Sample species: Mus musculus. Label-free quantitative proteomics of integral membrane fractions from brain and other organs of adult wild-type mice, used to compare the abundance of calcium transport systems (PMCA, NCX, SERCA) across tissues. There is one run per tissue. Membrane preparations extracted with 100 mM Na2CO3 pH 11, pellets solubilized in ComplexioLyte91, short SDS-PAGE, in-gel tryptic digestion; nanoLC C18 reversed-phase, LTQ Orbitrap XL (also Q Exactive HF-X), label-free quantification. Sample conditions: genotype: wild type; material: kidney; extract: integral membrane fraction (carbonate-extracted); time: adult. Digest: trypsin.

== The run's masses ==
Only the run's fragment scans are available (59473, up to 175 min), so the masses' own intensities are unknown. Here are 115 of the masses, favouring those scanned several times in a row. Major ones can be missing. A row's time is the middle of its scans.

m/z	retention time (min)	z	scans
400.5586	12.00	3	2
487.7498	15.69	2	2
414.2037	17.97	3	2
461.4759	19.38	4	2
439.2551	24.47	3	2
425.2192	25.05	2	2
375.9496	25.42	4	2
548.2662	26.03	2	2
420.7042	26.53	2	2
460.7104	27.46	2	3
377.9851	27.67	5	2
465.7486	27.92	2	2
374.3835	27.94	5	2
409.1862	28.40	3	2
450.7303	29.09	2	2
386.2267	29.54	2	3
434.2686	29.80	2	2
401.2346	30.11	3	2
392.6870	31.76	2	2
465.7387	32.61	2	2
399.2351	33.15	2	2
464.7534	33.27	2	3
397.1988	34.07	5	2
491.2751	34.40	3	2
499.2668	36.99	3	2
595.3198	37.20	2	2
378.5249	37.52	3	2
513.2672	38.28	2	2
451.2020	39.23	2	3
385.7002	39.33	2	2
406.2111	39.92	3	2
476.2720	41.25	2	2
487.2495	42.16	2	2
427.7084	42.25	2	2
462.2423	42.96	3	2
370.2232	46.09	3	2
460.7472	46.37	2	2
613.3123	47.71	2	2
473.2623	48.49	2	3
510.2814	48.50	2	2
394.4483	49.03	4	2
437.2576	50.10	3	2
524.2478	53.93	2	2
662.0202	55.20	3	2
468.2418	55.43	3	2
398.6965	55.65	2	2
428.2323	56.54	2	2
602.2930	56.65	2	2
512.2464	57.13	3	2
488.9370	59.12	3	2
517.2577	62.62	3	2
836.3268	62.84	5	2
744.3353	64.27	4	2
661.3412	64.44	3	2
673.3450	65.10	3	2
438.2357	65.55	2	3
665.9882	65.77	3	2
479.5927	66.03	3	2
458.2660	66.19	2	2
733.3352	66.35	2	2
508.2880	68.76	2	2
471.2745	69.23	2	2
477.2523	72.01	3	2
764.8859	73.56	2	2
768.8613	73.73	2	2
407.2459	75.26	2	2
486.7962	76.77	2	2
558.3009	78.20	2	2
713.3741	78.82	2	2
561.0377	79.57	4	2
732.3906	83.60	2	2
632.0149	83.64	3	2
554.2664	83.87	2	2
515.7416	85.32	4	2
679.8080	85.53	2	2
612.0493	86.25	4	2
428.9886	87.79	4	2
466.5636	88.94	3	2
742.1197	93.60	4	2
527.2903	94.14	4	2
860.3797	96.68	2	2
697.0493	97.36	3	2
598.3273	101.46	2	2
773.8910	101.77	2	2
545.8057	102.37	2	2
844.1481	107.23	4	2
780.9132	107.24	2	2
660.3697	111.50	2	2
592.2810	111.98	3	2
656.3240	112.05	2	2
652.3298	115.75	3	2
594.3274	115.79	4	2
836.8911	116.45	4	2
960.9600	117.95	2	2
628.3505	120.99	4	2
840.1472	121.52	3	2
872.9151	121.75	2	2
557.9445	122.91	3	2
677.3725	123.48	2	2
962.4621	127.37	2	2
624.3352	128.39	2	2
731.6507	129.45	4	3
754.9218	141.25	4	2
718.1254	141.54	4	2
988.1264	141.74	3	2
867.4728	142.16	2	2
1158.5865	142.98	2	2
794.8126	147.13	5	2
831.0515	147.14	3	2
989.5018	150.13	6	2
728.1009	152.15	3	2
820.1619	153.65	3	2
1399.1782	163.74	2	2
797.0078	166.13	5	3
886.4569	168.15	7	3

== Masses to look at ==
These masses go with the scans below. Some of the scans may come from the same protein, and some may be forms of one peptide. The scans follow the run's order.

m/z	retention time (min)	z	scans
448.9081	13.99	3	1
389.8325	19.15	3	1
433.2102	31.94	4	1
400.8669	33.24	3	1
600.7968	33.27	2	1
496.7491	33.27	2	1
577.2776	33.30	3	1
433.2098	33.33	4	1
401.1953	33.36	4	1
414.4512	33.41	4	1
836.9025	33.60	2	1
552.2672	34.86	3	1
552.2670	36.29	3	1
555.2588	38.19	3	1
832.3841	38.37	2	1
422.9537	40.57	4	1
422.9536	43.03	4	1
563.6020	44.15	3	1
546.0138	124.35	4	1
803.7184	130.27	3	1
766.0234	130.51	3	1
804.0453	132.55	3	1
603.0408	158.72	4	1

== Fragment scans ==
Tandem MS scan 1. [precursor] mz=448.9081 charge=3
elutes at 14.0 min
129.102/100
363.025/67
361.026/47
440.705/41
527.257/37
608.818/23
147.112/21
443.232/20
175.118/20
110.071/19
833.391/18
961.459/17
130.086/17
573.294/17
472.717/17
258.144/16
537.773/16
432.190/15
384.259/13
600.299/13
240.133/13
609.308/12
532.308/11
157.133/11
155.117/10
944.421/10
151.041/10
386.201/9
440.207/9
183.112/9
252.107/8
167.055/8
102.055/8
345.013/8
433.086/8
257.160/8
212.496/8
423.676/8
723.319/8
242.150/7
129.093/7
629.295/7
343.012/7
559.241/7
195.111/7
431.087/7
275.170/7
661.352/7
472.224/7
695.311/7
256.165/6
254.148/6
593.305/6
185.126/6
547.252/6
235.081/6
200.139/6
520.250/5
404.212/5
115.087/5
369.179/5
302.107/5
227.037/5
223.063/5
Best match: KAALQD[+57.0215]EKEQK (0.70); or KAALQDE[+57.0215]KEQK (0.05)
From: Cytochrome P450 4B1 (Cyp4b1, Q64462), if the peptide is right
Annotated peaks under the best match: immonium E at 102.055 | y1-H2O at 129.102 | y1-NH3 at 130.086 | y1 at 147.112 | b2-NH3 at 183.112 | b2 at 200.139 | b3-NH3 at 254.148 | int. AAL at 256.165 | y2-H2O at 257.160 | y2-NH3 at 258.144 | y2 at 275.170 | b4 at 384.259 | y3-H2O at 386.201 | y3 at 404.212 | precursor-NH3^3+ at 443.232 | y7-H2O^2+ at 472.224 | y7-NH3^2+ at 472.717 | b9-NH3^2+ at 527.257 | y4 at 532.308 | y8^2+ at 537.773 | y9^2+ at 573.294 | y10-NH3^2+ at 600.299 | y10^2+ at 608.818 | y5 at 661.352 | y6 at 833.391 | y7-NH3 at 944.421 | y7 at 961.459

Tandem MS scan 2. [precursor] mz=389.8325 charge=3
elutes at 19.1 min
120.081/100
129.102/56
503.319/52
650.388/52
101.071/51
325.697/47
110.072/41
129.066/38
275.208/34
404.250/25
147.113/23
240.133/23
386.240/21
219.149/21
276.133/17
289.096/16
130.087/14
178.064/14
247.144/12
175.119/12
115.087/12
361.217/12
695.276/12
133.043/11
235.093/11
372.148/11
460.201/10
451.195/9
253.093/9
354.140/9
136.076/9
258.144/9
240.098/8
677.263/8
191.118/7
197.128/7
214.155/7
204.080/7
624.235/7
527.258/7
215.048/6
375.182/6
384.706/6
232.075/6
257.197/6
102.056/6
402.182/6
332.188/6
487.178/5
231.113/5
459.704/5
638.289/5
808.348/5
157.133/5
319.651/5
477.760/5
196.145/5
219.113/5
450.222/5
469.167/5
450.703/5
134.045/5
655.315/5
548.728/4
Best match: AC[+57.0215]QIAHDHTD (0.99)
From: Cytochrome P450 4B1 (Cyp4b1, Q64462) (or a close relative)
Annotated peaks: immonium Q at 101.071 | immonium H at 110.072 | immonium C(cam) at 133.043 | y1 at 134.045 | a2 at 204.080 | b2 at 232.075 | y2 at 235.093 | y3-H2O at 354.140 | y3 at 372.148 | y8-H2O^2+ at 459.704 | y8-NH3^2+ at 460.201 | y4-H2O at 469.167 | y4 at 487.178 | y9^2+ at 548.728 | y5 at 624.235 | y6-H2O at 677.263 | y6 at 695.276 | y7 at 808.348

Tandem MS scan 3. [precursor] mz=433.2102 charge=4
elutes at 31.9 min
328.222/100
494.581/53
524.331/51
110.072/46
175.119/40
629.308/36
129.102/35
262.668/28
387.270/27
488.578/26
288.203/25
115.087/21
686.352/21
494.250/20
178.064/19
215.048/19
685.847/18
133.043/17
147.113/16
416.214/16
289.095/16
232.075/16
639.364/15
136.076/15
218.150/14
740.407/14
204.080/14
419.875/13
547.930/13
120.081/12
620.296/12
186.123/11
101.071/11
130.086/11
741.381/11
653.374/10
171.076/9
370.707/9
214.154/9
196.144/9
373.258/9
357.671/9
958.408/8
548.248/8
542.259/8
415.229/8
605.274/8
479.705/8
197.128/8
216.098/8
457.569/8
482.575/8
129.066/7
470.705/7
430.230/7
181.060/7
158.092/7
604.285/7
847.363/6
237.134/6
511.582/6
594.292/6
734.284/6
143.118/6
Best match: AC[+57.0215]QIAHDH[+57.0215]TDHVIR (0.35); or AC[+57.0215]QIAH[+57.0215]DHTDHVIR (0.30); or AC[+57.0215]QIAHD[+57.0215]HTDHVIR (0.05)
From: Cytochrome P450 4B1 (Cyp4b1, Q64462), if the peptide is right
Annotated peaks under the best match: immonium Q at 101.071 | immonium H at 110.072 | immonium C(cam) at 133.043 | y1-NH3 at 158.092 | y1 at 175.119 | a2 at 204.080 | b2 at 232.075 | y4^2+ at 262.668 | y2 at 288.203 | y6^2+ at 370.707 | y3 at 387.270 | y10^3+ at 419.875 | y11^3+ at 457.569 | y4 at 524.331 | y10-H2O^2+ at 620.296 | y10^2+ at 629.308 | y5 at 639.364 | y11^2+ at 685.847 | y11^2+ isotope at 686.352 | y6 at 740.407

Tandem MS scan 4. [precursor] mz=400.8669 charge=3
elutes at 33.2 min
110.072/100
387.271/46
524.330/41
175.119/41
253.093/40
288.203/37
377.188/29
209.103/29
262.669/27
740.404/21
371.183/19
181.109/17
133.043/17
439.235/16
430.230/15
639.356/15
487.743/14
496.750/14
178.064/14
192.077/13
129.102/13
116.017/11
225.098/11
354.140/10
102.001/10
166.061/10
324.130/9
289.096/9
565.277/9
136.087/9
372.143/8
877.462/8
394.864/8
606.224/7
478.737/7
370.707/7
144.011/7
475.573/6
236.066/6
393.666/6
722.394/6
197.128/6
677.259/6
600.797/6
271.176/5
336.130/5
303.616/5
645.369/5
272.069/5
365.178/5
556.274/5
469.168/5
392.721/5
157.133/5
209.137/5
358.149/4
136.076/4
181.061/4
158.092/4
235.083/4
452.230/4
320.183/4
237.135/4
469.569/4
Best match: AHDHTDHVIR (0.99)
From: Cytochrome P450 4B1 (Cyp4b1, Q64462)
Annotated peaks: immonium H at 110.072 | y1-NH3 at 158.092 | y1 at 175.119 | a2 at 181.109 | b2 at 209.103 | int. HD-CO at 225.098 | int. HV at 237.135 | int. HD at 253.093 | y4^2+ at 262.669 | y2-NH3 at 271.176 | y2 at 288.203 | y5^2+ at 320.183 | b3 at 324.130 | int. DHT-H2O at 336.130 | int. DHT at 354.140 | y6^2+ at 370.707 | y9^3+ at 377.188 | y3 at 387.271 | precursor-H2O^3+ at 394.864 | y7-H2O^2+ at 430.230 | y7^2+ at 439.235 | int. DHTD at 469.168 | y8-H2O^2+ at 487.743 | y8^2+ at 496.750 | y4 at 524.330 | y9-H2O^2+ at 556.274 | y9^2+ at 565.277 | precursor^2+ at 600.797 | y5 at 639.356 | b6 at 677.259 | y6-H2O at 722.394 | y6 at 740.404 | y7 at 877.462

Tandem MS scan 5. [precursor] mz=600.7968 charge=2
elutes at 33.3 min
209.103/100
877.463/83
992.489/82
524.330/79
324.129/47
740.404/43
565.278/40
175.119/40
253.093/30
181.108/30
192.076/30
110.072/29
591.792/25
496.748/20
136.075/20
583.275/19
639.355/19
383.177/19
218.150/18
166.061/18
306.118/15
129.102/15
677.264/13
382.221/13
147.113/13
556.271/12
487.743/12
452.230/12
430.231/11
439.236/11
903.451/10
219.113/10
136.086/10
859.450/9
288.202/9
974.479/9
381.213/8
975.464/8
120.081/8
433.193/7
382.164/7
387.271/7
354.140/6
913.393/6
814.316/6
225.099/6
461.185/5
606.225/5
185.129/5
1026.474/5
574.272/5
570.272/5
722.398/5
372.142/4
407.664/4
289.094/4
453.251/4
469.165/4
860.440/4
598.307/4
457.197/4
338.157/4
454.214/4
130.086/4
The same neutral mass as scan 4, in a different charge state and at about the same time. Recurring here: scan 4's y3, y4, y5, y6, y7, y7^2+, y8^2+ and y9^2+.
Best match: AHDHTDHVIR (0.99)
From: Cytochrome P450 4B1 (Cyp4b1, Q64462)
Annotated peaks: immonium H at 110.072 | y1 at 175.119 | a2 at 181.108 | b2 at 209.103 | int. HD-CO at 225.099 | int. HD at 253.093 | y2 at 288.202 | b3-H2O at 306.118 | b3 at 324.129 | int. DHT at 354.140 | y3 at 387.271 | b7^2+ at 407.664 | y7-H2O^2+ at 430.231 | a4 at 433.193 | y7^2+ at 439.236 | b8^2+ at 457.197 | b4 at 461.185 | int. DHTD at 469.165 | y8-H2O^2+ at 487.743 | y8^2+ at 496.748 | y4 at 524.330 | y9-H2O^2+ at 556.271 | y9^2+ at 565.278 | precursor-H2O^2+ at 591.792 | y5 at 639.355 | b6 at 677.264 | y6-H2O at 722.398 | y6 at 740.404 | b7 at 814.316 | y7-H2O at 859.450 | y7-NH3 at 860.440 | y7 at 877.463 | b8 at 913.393 | y8-H2O at 974.479 | y8-NH3 at 975.464 | y8 at 992.489 | b9 at 1026.474

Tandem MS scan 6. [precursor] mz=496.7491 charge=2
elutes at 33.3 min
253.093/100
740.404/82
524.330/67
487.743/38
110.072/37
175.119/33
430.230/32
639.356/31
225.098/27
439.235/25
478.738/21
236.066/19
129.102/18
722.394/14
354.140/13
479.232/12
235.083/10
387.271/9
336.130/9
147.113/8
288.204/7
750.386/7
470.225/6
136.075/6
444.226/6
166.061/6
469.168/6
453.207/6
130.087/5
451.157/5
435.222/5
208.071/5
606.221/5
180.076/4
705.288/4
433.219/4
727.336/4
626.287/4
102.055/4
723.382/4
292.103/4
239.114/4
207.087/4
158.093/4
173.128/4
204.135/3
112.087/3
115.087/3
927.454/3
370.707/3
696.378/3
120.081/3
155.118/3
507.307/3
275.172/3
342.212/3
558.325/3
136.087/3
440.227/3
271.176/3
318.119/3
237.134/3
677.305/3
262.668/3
Compared with scan 4, this peptide measures about 208.10 Da lighter. Recurring here: scan 4's y2, y3, y4, y4^2+, y5, y6, y6^2+ and y7^2+. Moved by the same mass: scan 4's b6 to 469.168 (b4 here).
Best match: DHTDHVIR (0.99)
From: Cytochrome P450 4B1 (Cyp4b1, Q64462)
Annotated peaks: immonium H at 110.072 | immonium R-NH3 at 112.087 | y1-NH3 at 158.093 | y1 at 175.119 | a2 at 225.098 | b2-H2O at 235.083 | int. HV at 237.134 | int. HT at 239.114 | b2 at 253.093 | y4^2+ at 262.668 | y2-NH3 at 271.176 | y2 at 288.204 | b3-H2O at 336.130 | b3 at 354.140 | y6^2+ at 370.707 | y3 at 387.271 | y7-H2O^2+ at 430.230 | y7^2+ at 439.235 | b4-H2O at 451.157 | int. TDHV at 453.207 | b4 at 469.168 | precursor-H2O^2+ at 487.743 | y4-NH3 at 507.307 | y4 at 524.330 | b5 at 606.221 | y5 at 639.356 | b6 at 705.288 | y6-H2O at 722.394 | y6-NH3 at 723.382 | y6 at 740.404

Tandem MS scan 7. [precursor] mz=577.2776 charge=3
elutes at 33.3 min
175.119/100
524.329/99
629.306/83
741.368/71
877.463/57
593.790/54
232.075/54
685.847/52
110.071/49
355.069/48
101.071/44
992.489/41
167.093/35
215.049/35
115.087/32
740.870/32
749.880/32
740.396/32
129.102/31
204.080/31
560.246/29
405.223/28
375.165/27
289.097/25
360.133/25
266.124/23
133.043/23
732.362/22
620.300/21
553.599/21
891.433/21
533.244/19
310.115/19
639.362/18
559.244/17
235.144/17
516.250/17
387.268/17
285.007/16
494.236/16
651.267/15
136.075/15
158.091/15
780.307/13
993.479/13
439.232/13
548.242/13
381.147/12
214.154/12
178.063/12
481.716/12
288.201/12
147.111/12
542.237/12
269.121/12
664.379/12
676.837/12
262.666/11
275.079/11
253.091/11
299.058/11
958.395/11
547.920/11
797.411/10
Relative to scan 5, this peptide measures about 529.23 Da heavier. Recurring here: scan 5's y2, y3, y4, y5, y6, y7, y7^2+ and y8.
Best match: AC[+57.0215]QIAH[+57.0215]DHTDHVIR (0.90)
From: Cytochrome P450 4B1 (Cyp4b1, Q64462)
Annotated peaks: immonium Q at 101.071 | immonium H at 110.071 | immonium C(cam) at 133.043 | y1-NH3 at 158.091 | y1 at 175.119 | a2 at 204.080 | b2 at 232.075 | int. DH at 253.091 | y4^2+ at 262.666 | int. AH[+57.0215] at 266.124 | y2 at 288.201 | int. C[+57.0215]Q at 289.097 | int. H[+57.0215]D at 310.115 | b3 at 360.133 | y3 at 387.268 | y7^2+ at 439.232 | int. IAH[+57.0215]D at 494.236 | y4 at 524.329 | y13^3+ at 553.599 | y9^2+ at 593.790 | y10-H2O^2+ at 620.300 | y10^2+ at 629.306 | y5 at 639.362 | y11-H2O^2+ at 676.837 | y11^2+ at 685.847 | y6 at 740.396 | y12-H2O^2+ at 740.870 | y12-NH3^2+ at 741.368 | y12^2+ at 749.880 | y7 at 877.463 | y8 at 992.489

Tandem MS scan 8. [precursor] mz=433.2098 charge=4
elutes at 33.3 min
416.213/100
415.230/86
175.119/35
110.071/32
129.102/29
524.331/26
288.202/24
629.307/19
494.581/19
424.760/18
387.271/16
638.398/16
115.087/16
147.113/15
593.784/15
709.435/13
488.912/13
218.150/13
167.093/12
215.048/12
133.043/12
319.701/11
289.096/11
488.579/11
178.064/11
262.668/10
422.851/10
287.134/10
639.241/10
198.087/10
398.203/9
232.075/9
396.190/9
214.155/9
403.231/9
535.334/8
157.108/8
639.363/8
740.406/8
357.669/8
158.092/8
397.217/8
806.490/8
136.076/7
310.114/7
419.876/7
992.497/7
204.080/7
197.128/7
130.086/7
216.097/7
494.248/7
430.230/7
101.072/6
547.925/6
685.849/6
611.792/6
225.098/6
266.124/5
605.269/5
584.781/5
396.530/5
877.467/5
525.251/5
Best match: AC[+57.0215]QIAH[+57.0215]DHTDHVIR (0.50); or AC[+57.0215]QIAHDH[+57.0215]TDHVIR (0.15); or AC[+57.0215]QIAHD[+57.0215]HTDHVIR (0.10)
From: Cytochrome P450 4B1 (Cyp4b1, Q64462), if the peptide is right
Annotated peaks under the best match: immonium Q at 101.072 | immonium H at 110.071 | immonium C(cam) at 133.043 | y1-H2O at 157.108 | y1-NH3 at 158.092 | y1 at 175.119 | a2 at 204.080 | b2 at 232.075 | y4^2+ at 262.668 | y2 at 288.202 | y3 at 387.271 | y9^3+ at 396.190 | y10^3+ at 419.876 | y7-H2O^2+ at 430.230 | y4 at 524.331 | y9-H2O^2+ at 584.781 | y9^2+ at 593.784 | y10^2+ at 629.307 | y5 at 639.363 | y11^2+ at 685.849 | y6 at 740.406 | y7 at 877.467 | y8 at 992.497

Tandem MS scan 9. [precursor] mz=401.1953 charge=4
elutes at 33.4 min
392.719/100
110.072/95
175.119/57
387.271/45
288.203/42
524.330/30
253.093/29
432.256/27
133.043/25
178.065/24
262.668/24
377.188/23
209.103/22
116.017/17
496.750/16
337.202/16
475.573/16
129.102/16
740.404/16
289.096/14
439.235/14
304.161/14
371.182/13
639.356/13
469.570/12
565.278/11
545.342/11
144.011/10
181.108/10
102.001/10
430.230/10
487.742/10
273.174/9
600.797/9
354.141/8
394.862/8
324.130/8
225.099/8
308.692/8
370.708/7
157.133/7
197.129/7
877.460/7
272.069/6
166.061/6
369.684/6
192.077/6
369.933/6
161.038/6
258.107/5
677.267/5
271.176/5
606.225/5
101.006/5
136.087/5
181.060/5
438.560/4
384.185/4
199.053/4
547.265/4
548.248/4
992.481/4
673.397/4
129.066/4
Against scan 7, this peptide measures about 128.06 Da lighter. Shared peaks include scan 7's y3, y4, y4^2+, y5, y6, y7, y7^2+ and y8. Moved by the same mass, divided by the ion's charge: that scan's y10^2+ to 565.278 (y9^2+ here).
Best match: C[+57.0215]QIAHDHTDHVIR (0.99)
From: Cytochrome P450 4B1 (Cyp4b1, Q64462)
Annotated peaks: immonium H at 110.072 | a1 at 133.043 | y1 at 175.119 | int. AH-CO at 181.108 | int. AH at 209.103 | int. HD-CO at 225.099 | int. HD at 253.093 | y4^2+ at 262.668 | y2-NH3 at 271.176 | b2-NH3 at 272.069 | y2 at 288.203 | b2 at 289.096 | int. AHD at 324.130 | int. DHT at 354.141 | y6^2+ at 370.708 | y9^3+ at 377.188 | y3 at 387.271 | y7-H2O^2+ at 430.230 | y11^3+ at 438.560 | y7^2+ at 439.235 | y8-H2O^2+ at 487.742 | y8^2+ at 496.750 | y4 at 524.330 | y9^2+ at 565.278 | y10^2+ at 600.797 | y5 at 639.356 | y6 at 740.404 | y7 at 877.460 | y8 at 992.481

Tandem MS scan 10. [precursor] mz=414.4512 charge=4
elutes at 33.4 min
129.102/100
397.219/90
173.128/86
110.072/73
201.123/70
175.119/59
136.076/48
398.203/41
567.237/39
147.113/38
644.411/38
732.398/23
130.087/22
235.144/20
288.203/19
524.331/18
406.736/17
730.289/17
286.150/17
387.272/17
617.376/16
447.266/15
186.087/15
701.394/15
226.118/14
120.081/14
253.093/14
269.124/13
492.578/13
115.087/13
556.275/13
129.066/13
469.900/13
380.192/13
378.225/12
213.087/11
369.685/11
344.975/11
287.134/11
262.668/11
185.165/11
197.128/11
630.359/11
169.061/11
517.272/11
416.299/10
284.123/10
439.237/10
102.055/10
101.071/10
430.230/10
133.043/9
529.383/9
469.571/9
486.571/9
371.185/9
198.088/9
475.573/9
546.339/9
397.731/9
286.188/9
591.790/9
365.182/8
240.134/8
Best match: AC[+57.0215]QIAHDHTD[-18.0106]HVIR (0.30); or AC[+57.0215]QIAHD[-18.0106]HTDHVIR (0.30); or AC[+57.0215]QIAHDHT[-18.0106]DHVIR (0.25)
From: Cytochrome P450 4B1 (Cyp4b1, Q64462)
Annotated peaks under the best match: immonium Q at 101.071 | immonium H at 110.072 | immonium C(cam) at 133.043 | y1 at 175.119 | y4^2+ at 262.668 | y2 at 288.203 | y9^3+ at 371.185 | y3 at 387.272 | y7^2+ at 430.230 | y4 at 524.331 | y9^2+ at 556.275 | y10^2+ at 591.790

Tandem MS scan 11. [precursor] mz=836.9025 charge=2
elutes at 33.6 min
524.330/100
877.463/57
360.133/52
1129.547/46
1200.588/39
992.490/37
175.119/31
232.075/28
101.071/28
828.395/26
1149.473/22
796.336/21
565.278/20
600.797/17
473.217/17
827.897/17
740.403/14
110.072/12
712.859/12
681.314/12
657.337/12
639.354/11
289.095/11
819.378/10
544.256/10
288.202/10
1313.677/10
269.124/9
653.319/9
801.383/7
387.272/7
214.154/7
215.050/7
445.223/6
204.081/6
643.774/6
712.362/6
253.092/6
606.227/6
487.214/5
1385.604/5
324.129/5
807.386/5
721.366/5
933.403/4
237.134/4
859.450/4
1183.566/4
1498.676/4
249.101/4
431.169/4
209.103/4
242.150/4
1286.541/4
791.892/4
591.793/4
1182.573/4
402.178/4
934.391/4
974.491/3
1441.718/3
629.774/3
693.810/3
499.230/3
Against scan 7, the neutral mass is about 57.02 Da lighter. Shared peaks include that scan's y1, y2, y3, y4, y5, y6, y7 and y8. Moved by the same mass, divided by the ion's charge: that scan's y9^2+ to 565.278, y10^2+ to 600.797, y11^2+ to 657.337, y12^2+ to 721.366.
Best match: AC[+57.0215]QIAHDHTDHVIR (0.99)
From: Cytochrome P450 4B1 (Cyp4b1, Q64462)
Annotated peaks: immonium Q at 101.071 | immonium H at 110.072 | y1 at 175.119 | a2 at 204.081 | int. AH at 209.103 | int. QI-CO at 214.154 | b2 at 232.075 | int. HV at 237.134 | int. QI at 242.150 | int. HD at 253.092 | y2 at 288.202 | int. C[+57.0215]Q at 289.095 | int. AHD at 324.129 | b3 at 360.133 | y3 at 387.272 | int. C[+57.0215]QI at 402.178 | a4 at 445.223 | b4 at 473.217 | y4 at 524.330 | b5 at 544.256 | y9^2+ at 565.278 | y10-H2O^2+ at 591.793 | y10^2+ at 600.797 | y5 at 639.354 | b11^2+ at 643.774 | a6 at 653.319 | y11^2+ at 657.337 | b6 at 681.314 | y12-H2O^2+ at 712.362 | y12-NH3^2+ at 712.859 | y12^2+ at 721.366 | y6 at 740.403 | b7 at 796.336 | y13^2+ at 801.383 | precursor-H2O^2+ at 827.897 | precursor-NH3^2+ at 828.395 | y7-H2O at 859.450 | y7 at 877.463 | b8 at 933.403 | y8 at 992.490 | y9 at 1129.547 | b10 at 1149.473 | y10-H2O at 1182.573 | y10-NH3 at 1183.566 | y10 at 1200.588 | b11 at 1286.541 | y11 at 1313.677 | b12 at 1385.604 | y12 at 1441.718 | b13 at 1498.676

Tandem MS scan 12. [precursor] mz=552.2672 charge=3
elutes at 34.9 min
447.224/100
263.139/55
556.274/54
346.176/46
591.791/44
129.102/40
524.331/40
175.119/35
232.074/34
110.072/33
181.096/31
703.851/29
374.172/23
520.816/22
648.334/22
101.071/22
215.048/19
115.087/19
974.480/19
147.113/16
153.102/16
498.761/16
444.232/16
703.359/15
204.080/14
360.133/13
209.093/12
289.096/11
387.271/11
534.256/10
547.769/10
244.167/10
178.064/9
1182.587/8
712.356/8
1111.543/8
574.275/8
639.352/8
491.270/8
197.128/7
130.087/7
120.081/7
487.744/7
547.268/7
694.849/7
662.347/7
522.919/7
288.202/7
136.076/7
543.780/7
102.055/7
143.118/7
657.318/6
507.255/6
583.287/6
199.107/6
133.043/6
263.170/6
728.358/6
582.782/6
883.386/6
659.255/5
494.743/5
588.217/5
Best match: AC[+57.0215]QIAHD[-18.0106]HTDHVIR (0.45); or AC[+57.0215]QIAHDHT[-18.0106]DHVIR (0.35)
From: Cytochrome P450 4B1 (Cyp4b1, Q64462)
Annotated peaks under the best match: immonium Q at 101.071 | immonium H at 110.072 | immonium C(cam) at 133.043 | y1 at 175.119 | a2 at 204.080 | b2 at 232.074 | y2 at 288.202 | int. C[+57.0215]Q at 289.096 | b3 at 360.133 | y3 at 387.271 | y8^2+ at 487.744 | y4 at 524.331 | y9-H2O^2+ at 547.268 | y9-H2O^2+ isotope at 547.769 | y9^2+ at 556.274 | y10-H2O^2+ at 582.782 | y10-H2O^2+ isotope at 583.287 | y10^2+ at 591.791 | y5 at 639.352 | y11^2+ at 648.334 | y12-H2O^2+ at 703.359 | y12-NH3^2+ at 703.851 | y12^2+ at 712.356 | y8 at 974.480 | y9 at 1111.543 | y10 at 1182.587

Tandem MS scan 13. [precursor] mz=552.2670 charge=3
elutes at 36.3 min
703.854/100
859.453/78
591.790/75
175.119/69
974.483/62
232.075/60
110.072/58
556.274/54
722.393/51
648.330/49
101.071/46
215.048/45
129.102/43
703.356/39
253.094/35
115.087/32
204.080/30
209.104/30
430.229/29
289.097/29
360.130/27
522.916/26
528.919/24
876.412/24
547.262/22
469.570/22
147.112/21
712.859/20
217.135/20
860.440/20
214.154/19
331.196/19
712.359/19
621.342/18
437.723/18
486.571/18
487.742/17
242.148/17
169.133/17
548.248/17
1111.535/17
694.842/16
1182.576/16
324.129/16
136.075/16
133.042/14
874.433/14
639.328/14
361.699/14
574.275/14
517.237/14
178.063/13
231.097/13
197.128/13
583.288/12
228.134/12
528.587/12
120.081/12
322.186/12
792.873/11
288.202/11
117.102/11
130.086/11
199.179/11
Compared with scan 11, this peptide measures about 18.01 Da lighter. Shared peaks include that scan's b2, b3, y1 and y2. Shifted by that mass: scan 11's y5 to 621.342, y6 to 722.393, y7 to 859.453, y8 to 974.483, y9 to 1111.535.
Best match: AC[+57.0215]QIAHDHTD[-18.0106]HVIR (0.80)
From: Cytochrome P450 4B1 (Cyp4b1, Q64462), if the peptide is right
Annotated peaks: immonium Q at 101.071 | immonium H at 110.072 | immonium C(cam) at 133.042 | y1 at 175.119 | a2 at 204.080 | int. AH at 209.104 | int. QI-CO at 214.154 | b2 at 232.075 | int. QI at 242.148 | int. HD at 253.094 | y2 at 288.202 | int. C[+57.0215]Q at 289.097 | int. IAH at 322.186 | int. AHD at 324.129 | b3 at 360.130 | y6^2+ at 361.699 | y7^2+ at 430.229 | y8^2+ at 487.742 | y13^3+ at 528.587 | y9-H2O^2+ at 547.262 | y9^2+ at 556.274 | y10-NH3^2+ at 583.288 | y10^2+ at 591.790 | y5 at 621.342 | y11-H2O^2+ at 639.328 | y11^2+ at 648.330 | y12-H2O^2+ at 703.356 | y12-NH3^2+ at 703.854 | y12^2+ at 712.359 | y12^2+ isotope at 712.859 | y6 at 722.393 | y7 at 859.453 | y8 at 974.483 | y9 at 1111.535 | y10 at 1182.576

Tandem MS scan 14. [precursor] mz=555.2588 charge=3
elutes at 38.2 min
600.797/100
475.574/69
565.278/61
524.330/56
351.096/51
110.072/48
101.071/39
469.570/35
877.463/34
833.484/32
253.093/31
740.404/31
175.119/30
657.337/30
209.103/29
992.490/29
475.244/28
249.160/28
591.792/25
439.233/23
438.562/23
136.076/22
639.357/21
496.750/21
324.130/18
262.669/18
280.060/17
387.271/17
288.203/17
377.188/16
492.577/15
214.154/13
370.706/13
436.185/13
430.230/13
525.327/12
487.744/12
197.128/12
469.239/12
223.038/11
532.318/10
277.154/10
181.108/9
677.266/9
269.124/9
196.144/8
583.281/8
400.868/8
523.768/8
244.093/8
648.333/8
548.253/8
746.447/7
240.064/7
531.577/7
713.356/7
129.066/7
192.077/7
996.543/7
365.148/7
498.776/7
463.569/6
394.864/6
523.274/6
Compared with scan 11, the neutral mass is about 9.04 Da lighter. Shared peaks include that scan's y4, y5, y6, y7, y8, y9^2+, y10^2+ and y11^2+. Moved by the same mass: that scan's b2 to 223.038, b3 to 351.096.
Best match: AC[+47.9847]QIAHDHTDHVIR (0.90)
From: Cytochrome P450 4B1 (Cyp4b1, Q64462)
Annotated peaks: immonium Q at 101.071 | immonium H at 110.072 | y1 at 175.119 | int. AH-CO at 181.108 | int. AH at 209.103 | b2 at 223.038 | int. HD at 253.093 | y4^2+ at 262.669 | int. C[+47.9847]Q at 280.060 | y2 at 288.203 | int. AHD at 324.130 | b3 at 351.096 | y6^2+ at 370.706 | y3 at 387.271 | y7-H2O^2+ at 430.230 | y11^3+ at 438.562 | y7^2+ at 439.233 | y8-H2O^2+ at 487.744 | y8^2+ at 496.750 | y4 at 524.330 | y13^3+ at 531.577 | y9^2+ at 565.278 | y10-H2O^2+ at 591.792 | y10^2+ at 600.797 | y5 at 639.357 | y11-H2O^2+ at 648.333 | y11^2+ at 657.337 | y6 at 740.404 | y7 at 877.463 | y8 at 992.490

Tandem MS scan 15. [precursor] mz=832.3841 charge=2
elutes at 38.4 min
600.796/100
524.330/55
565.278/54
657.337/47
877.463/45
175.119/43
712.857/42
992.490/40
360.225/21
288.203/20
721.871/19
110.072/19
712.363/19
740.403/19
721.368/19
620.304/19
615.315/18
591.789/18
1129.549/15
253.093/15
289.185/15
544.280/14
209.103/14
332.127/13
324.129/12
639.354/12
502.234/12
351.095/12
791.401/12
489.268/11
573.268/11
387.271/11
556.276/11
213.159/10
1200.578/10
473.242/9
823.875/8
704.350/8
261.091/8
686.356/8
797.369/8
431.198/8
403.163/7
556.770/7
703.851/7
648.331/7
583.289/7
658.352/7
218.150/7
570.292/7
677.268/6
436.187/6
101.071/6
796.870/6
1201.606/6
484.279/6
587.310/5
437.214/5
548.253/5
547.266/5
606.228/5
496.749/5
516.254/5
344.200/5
Same neutral mass as scan 14, in a different charge state and at about the same time. The peaks in common include that scan's y5, y6, y7, y8, y8^2+, y9^2+, y10^2+ and y11^2+.
Best match: AC[+47.9847]QIAHDHTDHVIR (0.90)
From: Cytochrome P450 4B1 (Cyp4b1, Q64462)
Annotated peaks: immonium Q at 101.071 | immonium H at 110.072 | y1 at 175.119 | int. AH at 209.103 | int. VI at 213.159 | int. HD at 253.093 | y2 at 288.203 | int. AHD at 324.129 | b3 at 351.095 | y3 at 387.271 | int. IAHD at 437.214 | y8^2+ at 496.749 | y4 at 524.330 | y9-H2O^2+ at 556.276 | y9-NH3^2+ at 556.770 | y9^2+ at 565.278 | y10-H2O^2+ at 591.789 | y10^2+ at 600.796 | y5 at 639.354 | y11-H2O^2+ at 648.331 | y11^2+ at 657.337 | y12-H2O^2+ at 712.363 | y12-NH3^2+ at 712.857 | y12^2+ at 721.368 | y12^2+ isotope at 721.871 | y6 at 740.403 | y13^2+ at 796.870 | y13^2+ isotope at 797.369 | precursor-NH3^2+ at 823.875 | y7 at 877.463 | y8 at 992.490 | y9 at 1129.549 | y10 at 1200.578

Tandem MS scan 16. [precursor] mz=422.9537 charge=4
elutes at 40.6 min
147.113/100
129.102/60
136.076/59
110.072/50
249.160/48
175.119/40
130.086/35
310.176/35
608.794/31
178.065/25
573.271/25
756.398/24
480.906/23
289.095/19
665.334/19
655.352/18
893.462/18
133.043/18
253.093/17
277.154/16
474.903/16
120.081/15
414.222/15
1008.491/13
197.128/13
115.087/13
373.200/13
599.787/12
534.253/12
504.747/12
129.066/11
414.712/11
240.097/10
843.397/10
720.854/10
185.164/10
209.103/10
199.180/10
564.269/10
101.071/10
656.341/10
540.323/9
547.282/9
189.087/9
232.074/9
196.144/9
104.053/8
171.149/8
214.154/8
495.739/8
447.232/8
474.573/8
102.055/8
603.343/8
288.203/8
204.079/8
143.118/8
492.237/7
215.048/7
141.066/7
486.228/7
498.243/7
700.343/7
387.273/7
Relative to scan 11, this peptide measures about 16.00 Da heavier. Recurring here: scan 11's b2, y1, y2 and y3. Shifted by that mass: scan 11's y4 to 540.323, y5 to 655.352, y6 to 756.398, y7 to 893.462, y8 to 1008.491.
Best match: AC[+57.0215]QIAHDHTDH[+15.9949]VIR (0.90)
From: Cytochrome P450 4B1 (Cyp4b1, Q64462)
Annotated peaks: immonium Q at 101.071 | immonium H at 110.072 | immonium C(cam) at 133.043 | y1 at 175.119 | a2 at 204.079 | b2 at 232.074 | y2 at 288.203 | y3 at 387.273 | y7^2+ at 447.232 | y8-H2O^2+ at 495.739 | y8^2+ at 504.747 | y4 at 540.323 | y9-H2O^2+ at 564.269 | y9^2+ at 573.271 | y10-H2O^2+ at 599.787 | y10^2+ at 608.794 | y5 at 655.352 | y11^2+ at 665.334 | y12-NH3^2+ at 720.854 | y6 at 756.398 | y7 at 893.462 | y8 at 1008.491

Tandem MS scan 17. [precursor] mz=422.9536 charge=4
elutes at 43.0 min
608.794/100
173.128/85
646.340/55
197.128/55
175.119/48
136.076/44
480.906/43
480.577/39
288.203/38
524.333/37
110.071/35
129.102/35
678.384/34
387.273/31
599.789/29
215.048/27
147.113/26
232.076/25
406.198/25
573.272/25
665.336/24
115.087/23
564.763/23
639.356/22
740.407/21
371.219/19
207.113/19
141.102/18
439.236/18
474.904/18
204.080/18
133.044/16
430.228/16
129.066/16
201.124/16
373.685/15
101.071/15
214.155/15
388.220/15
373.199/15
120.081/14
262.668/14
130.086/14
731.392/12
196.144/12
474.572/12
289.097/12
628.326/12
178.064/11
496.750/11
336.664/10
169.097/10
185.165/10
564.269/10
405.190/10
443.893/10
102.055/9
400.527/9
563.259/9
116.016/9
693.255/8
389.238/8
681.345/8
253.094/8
Same precursor as scan 16, but 2 min later. A modification may sit on another residue here, which would move the fragments between the two sites. The peaks in common include scan 16's b2, y1, y2, y3, y9^2+, y10^2+ and y11^2+.
Best match: AC[+57.0215]QIAH[+15.9949]DHTDHVIR (0.85)
From: Cytochrome P450 4B1 (Cyp4b1, Q64462)
Annotated peaks: immonium Q at 101.071 | immonium H at 110.071 | immonium C(cam) at 133.044 | y1 at 175.119 | a2 at 204.080 | b2 at 232.076 | y4^2+ at 262.668 | y2 at 288.203 | y3 at 387.273 | y10^3+ at 406.198 | y7-H2O^2+ at 430.228 | y7^2+ at 439.236 | y11^3+ at 443.893 | y8^2+ at 496.750 | y4 at 524.333 | y9-H2O^2+ at 564.269 | y9-NH3^2+ at 564.763 | y9^2+ at 573.272 | y10-H2O^2+ at 599.789 | y10^2+ at 608.794 | y5 at 639.356 | y11^2+ at 665.336 | y6 at 740.407

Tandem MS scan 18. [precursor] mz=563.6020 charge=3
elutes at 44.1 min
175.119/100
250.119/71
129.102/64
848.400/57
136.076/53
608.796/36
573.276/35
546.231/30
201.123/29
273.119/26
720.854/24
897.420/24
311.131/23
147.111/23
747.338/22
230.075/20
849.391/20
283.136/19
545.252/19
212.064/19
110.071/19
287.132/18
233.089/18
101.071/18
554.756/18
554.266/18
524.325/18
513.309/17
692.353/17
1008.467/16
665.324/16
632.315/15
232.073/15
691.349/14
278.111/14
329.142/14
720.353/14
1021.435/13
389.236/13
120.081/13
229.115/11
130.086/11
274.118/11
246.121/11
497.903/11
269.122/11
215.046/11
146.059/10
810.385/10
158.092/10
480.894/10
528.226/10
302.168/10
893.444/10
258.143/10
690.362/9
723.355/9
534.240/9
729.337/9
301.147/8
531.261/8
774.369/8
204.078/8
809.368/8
The same neutral mass as scan 17, at another charge. A modification may sit on another residue here, which would move the fragments between the two sites. Shared peaks include scan 17's b2, y1, y4, y9^2+, y10^2+ and y11^2+.
Best match: AC[+57.0215]QIAHDH[+15.9949]TDHVIR (0.70)
From: Cytochrome P450 4B1 (Cyp4b1, Q64462), if the peptide is right
Annotated peaks: immonium Q at 101.071 | immonium H at 110.071 | y1-NH3 at 158.092 | y1 at 175.119 | a2 at 204.078 | b2 at 232.073 | y4 at 524.325 | y9^2+ at 573.276 | y10^2+ at 608.796 | y11^2+ at 665.324 | y12-H2O^2+ at 720.353 | y12-NH3^2+ at 720.854 | y13^2+ at 809.368 | y7 at 893.444 | y8 at 1008.467

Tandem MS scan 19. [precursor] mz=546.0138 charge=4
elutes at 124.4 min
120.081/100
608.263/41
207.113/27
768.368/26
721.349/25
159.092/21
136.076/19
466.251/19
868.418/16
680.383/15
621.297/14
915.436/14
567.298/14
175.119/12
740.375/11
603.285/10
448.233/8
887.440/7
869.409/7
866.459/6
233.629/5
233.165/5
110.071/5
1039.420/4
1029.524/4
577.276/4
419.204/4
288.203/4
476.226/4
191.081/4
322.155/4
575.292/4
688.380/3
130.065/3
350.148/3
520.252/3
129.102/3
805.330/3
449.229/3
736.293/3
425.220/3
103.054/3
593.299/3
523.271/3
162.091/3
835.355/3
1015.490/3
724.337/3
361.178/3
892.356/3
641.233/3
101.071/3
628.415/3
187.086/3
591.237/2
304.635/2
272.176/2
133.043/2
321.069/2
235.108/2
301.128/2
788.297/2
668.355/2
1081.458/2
Best match: SFQYHNDFIYWLTPHGR (0.99)
From: Cytochrome P450 4B1 (Cyp4b1, Q64462)
Annotated peaks: immonium Q at 101.071 | immonium H at 110.071 | immonium F at 120.081 | immonium Y at 136.076 | immonium W at 159.092 | y1 at 175.119 | a2 at 207.113 | y4^2+ at 233.629 | b2 at 235.108 | int. YH at 301.128 | int. YW-CO at 322.155 | int. YW at 350.148 | y7-NH3^2+ at 425.220 | y4-NH3 at 449.229 | y4 at 466.251 | y5 at 567.298 | y6 at 680.383 | y7 at 866.459 | b7 at 892.356 | y8 at 1029.524 | b8 at 1039.420

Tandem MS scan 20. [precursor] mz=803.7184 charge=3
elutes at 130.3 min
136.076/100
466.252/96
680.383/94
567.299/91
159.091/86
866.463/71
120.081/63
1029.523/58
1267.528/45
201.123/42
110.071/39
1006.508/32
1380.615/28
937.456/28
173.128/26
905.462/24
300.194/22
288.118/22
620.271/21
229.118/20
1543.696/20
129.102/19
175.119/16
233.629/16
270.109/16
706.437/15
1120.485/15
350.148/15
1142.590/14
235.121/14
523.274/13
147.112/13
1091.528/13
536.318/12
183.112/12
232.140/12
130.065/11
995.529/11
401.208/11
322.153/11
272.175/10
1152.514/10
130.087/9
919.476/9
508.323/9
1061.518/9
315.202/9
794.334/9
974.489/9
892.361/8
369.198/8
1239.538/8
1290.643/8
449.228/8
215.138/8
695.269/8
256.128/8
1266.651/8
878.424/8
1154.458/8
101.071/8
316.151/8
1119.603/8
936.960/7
Compared with scan 19, the neutral mass is about 228.11 Da heavier. Recurring here: that scan's y1, y4, y4^2+, y5, y6, y7 and y8. Moved by the same mass: that scan's b8 to 1267.528 (b10 here).
Best match: IDSFQYHNDFIYWLTPHGR (0.99)
From: Cytochrome P450 4B1 (Cyp4b1, Q64462)
Annotated peaks: immonium Q at 101.071 | immonium H at 110.071 | immonium F at 120.081 | immonium Y at 136.076 | immonium W at 159.091 | y1 at 175.119 | a2 at 201.123 | int. LT at 215.138 | b2 at 229.118 | y2 at 232.140 | y4^2+ at 233.629 | int. PH at 235.121 | b3 at 316.151 | int. YW-CO at 322.153 | int. YW at 350.148 | y3 at 369.198 | y4-NH3 at 449.228 | y4 at 466.252 | y5 at 567.299 | y6 at 680.383 | y7 at 866.463 | y8 at 1029.523 | a10 at 1239.538 | b10 at 1267.528 | b11 at 1380.615 | b12 at 1543.696
Likely also present: SIVVHPAAGYM[+15.9949]FLSDWFRPAK, charge 3, m/z 803.41; its peaks: y1 at 147.112 | b3 at 300.194 | y3 at 315.202 | b5 at 536.318 | y7 at 919.476 | b10 at 995.529 | y8 at 1006.508

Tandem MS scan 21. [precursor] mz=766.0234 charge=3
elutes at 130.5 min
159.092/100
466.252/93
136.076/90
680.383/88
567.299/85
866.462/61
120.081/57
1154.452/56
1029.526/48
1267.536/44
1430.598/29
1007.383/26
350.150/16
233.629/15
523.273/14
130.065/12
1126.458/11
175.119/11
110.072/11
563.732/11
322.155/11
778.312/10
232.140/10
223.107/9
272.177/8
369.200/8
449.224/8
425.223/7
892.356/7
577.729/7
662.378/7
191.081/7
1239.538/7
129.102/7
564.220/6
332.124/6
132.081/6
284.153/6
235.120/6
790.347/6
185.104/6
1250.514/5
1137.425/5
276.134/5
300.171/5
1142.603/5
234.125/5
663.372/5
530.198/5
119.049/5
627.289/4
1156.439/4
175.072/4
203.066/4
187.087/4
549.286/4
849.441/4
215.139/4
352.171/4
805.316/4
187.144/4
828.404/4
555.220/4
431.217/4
Relative to scan 20, the neutral mass is about 113.09 Da lighter. The peaks in common include scan 20's y2, y3, y4, y4^2+, y5, y6, y7 and y8. Shifted by that mass: scan 20's b3 to 203.066 (b2 here), b10 to 1154.452 (b9 here), b11 to 1267.536 (b10 here), b12 to 1430.598 (b11 here).
Best match: DSFQYHNDFIYWLTPHGR (0.99)
From: Cytochrome P450 4B1 (Cyp4b1, Q64462)
Annotated peaks: immonium H at 110.072 | immonium F at 120.081 | immonium Y at 136.076 | immonium W at 159.092 | a2 at 175.072 | y1 at 175.119 | y3^2+ at 185.104 | int. LT-CO at 187.144 | b2 at 203.066 | int. LT at 215.139 | y2 at 232.140 | y4^2+ at 233.629 | int. PH at 235.120 | int. WL-CO at 272.177 | int. FQ at 276.134 | y5^2+ at 284.153 | int. WL at 300.171 | int. YW-CO at 322.155 | b3-H2O at 332.124 | int. YW at 350.150 | y3-NH3 at 352.171 | y3 at 369.200 | y7-NH3^2+ at 425.223 | y4-NH3 at 449.224 | y4 at 466.252 | int. YHND at 530.198 | y5-H2O at 549.286 | y5 at 567.299 | b9^2+ at 577.729 | y6-H2O at 662.378 | y6 at 680.383 | b6 at 778.312 | y13^2+ at 828.404 | y7-NH3 at 849.441 | y7 at 866.462 | b7 at 892.356 | b8 at 1007.383 | y8 at 1029.526 | a9 at 1126.458 | b9-NH3 at 1137.425 | y9 at 1142.603 | b9 at 1154.452 | a10 at 1239.538 | b10-NH3 at 1250.514 | b10 at 1267.536 | b11 at 1430.598

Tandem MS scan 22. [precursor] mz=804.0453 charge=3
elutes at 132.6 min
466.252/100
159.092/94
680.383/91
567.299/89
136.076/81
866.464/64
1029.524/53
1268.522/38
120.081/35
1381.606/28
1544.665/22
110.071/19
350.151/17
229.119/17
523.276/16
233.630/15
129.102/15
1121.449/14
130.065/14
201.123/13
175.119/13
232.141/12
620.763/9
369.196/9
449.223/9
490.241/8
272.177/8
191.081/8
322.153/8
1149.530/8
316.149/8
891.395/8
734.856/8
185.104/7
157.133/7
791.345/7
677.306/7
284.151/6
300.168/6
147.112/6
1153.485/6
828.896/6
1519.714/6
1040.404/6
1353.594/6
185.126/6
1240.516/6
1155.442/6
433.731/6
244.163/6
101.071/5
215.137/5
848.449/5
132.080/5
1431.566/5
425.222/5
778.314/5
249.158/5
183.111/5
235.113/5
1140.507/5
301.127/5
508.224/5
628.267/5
Compared with scan 20, the neutral mass is about 0.98 Da heavier. Shared peaks include that scan's y2, y3, y4, y4^2+, y5, y6, y7 and y8. Moved by the same mass: that scan's b10 to 1268.522, b11 to 1381.606, b12 to 1544.665.
Best match: IDSFQYHN[+0.9840]DFIYWLTPHGR (0.98)
From: Cytochrome P450 4B1 (Cyp4b1, Q64462)
Annotated peaks: immonium Q at 101.071 | immonium H at 110.071 | immonium F at 120.081 | immonium Y at 136.076 | immonium W at 159.092 | y1 at 175.119 | y3^2+ at 185.104 | a2 at 201.123 | int. LT at 215.137 | b2 at 229.119 | y2 at 232.141 | y4^2+ at 233.630 | int. WL-CO at 272.177 | y5^2+ at 284.151 | int. WL at 300.168 | int. YH at 301.127 | b3 at 316.149 | int. YW-CO at 322.153 | int. YW at 350.151 | y3 at 369.196 | y7-NH3^2+ at 425.222 | y7^2+ at 433.731 | y4-NH3 at 449.223 | y4 at 466.252 | y5 at 567.299 | y6 at 680.383 | y13^2+ at 828.896 | y7-H2O at 848.449 | y7 at 866.464 | b7 at 891.395 | y8 at 1029.524 | b9 at 1121.449 | y18-NH3^2+ at 1140.507 | b10 at 1268.522 | b11 at 1381.606 | y12 at 1519.714 | b12 at 1544.665

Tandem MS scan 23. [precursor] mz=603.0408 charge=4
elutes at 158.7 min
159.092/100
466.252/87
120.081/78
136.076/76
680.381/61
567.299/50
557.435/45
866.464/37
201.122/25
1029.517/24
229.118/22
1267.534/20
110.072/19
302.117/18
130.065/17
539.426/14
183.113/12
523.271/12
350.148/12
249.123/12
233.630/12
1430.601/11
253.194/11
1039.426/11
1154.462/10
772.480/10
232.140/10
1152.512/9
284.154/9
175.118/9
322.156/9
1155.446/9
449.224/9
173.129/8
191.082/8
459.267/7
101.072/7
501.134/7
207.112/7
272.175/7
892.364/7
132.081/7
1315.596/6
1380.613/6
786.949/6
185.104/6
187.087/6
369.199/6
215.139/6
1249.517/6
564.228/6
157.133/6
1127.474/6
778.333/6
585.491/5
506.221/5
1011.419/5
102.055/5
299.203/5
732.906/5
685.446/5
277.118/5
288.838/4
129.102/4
Same neutral mass as scan 20, at another charge, but 28 min later. Recurring here: scan 20's y2, y3, y4, y4^2+, y5, y6, y7 and y8.
Best match: IDSFQYHNDFIYWLTPHGR (0.99)
From: Cytochrome P450 4B1 (Cyp4b1, Q64462)
Annotated peaks: immonium Q at 101.072 | immonium H at 110.072 | immonium F at 120.081 | immonium Y at 136.076 | immonium W at 159.092 | y1 at 175.118 | y3^2+ at 185.104 | a2 at 201.122 | int. LT at 215.139 | b2 at 229.118 | y2 at 232.140 | y4^2+ at 233.630 | y5^2+ at 284.154 | int. YW-CO at 322.156 | int. YW at 350.148 | y3 at 369.199 | y4-NH3 at 449.224 | y4 at 466.252 | y5 at 567.299 | y6 at 680.381 | y7 at 866.464 | y8 at 1029.517 | b10-H2O at 1249.517 | b10 at 1267.534 | b11 at 1380.613

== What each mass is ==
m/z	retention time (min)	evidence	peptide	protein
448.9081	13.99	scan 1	KAALQD[+57.0215]EKEQK (uncertain)	Cyp4b1, if the peptide is right
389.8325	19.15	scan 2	AC[+57.0215]QIAHDHTD	Cyp4b1 (or a close relative)
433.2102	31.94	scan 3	AC[+57.0215]QIAHDH[+57.0215]TDHVIR (only a guess)	Cyp4b1, if the peptide is right
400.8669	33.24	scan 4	AHDHTDHVIR	Cyp4b1
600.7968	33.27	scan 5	AHDHTDHVIR	Cyp4b1
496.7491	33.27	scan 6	DHTDHVIR	Cyp4b1
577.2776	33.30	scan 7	AC[+57.0215]QIAH[+57.0215]DHTDHVIR	Cyp4b1
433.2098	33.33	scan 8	AC[+57.0215]QIAH[+57.0215]DHTDHVIR (only a guess)	Cyp4b1, if the peptide is right
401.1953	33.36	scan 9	C[+57.0215]QIAHDHTDHVIR	Cyp4b1
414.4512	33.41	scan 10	AC[+57.0215]QIAHDHTD[-18.0106]HVIR (site uncertain)	Cyp4b1
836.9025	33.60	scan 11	AC[+57.0215]QIAHDHTDHVIR	Cyp4b1
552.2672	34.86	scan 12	AC[+57.0215]QIAHD[-18.0106]HTDHVIR (site uncertain)	Cyp4b1
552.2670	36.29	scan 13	AC[+57.0215]QIAHDHTD[-18.0106]HVIR (uncertain)	Cyp4b1, if the peptide is right
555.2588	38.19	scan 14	AC[+47.9847]QIAHDHTDHVIR	Cyp4b1
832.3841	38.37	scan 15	AC[+47.9847]QIAHDHTDHVIR	Cyp4b1
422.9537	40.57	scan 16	AC[+57.0215]QIAHDHTDH[+15.9949]VIR	Cyp4b1
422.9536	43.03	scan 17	AC[+57.0215]QIAH[+15.9949]DHTDHVIR	Cyp4b1
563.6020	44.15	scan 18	AC[+57.0215]QIAHDH[+15.9949]TDHVIR (uncertain)	Cyp4b1, if the peptide is right
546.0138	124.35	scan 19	SFQYHNDFIYWLTPHGR	Cyp4b1
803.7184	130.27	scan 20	IDSFQYHNDFIYWLTPHGR	Cyp4b1
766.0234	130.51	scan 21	DSFQYHNDFIYWLTPHGR	Cyp4b1
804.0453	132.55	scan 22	IDSFQYHN[+0.9840]DFIYWLTPHGR	Cyp4b1
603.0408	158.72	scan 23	IDSFQYHNDFIYWLTPHGR	Cyp4b1

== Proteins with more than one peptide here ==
- Scans 2, 4, 5, 6, 7, 9, 10, 11, 12, 14, 15, 16, 17, 19, 20, 21, 22 and 23: 8 peptides of Cytochrome P450 4B1 (Cyp4b1, Q64462). These scans cover residues 226-244 and 249-262 of its 511 residues. 1 of the peptides could also come from a close relative. Scans 1, 3, 8, 13 and 18 may belong here too.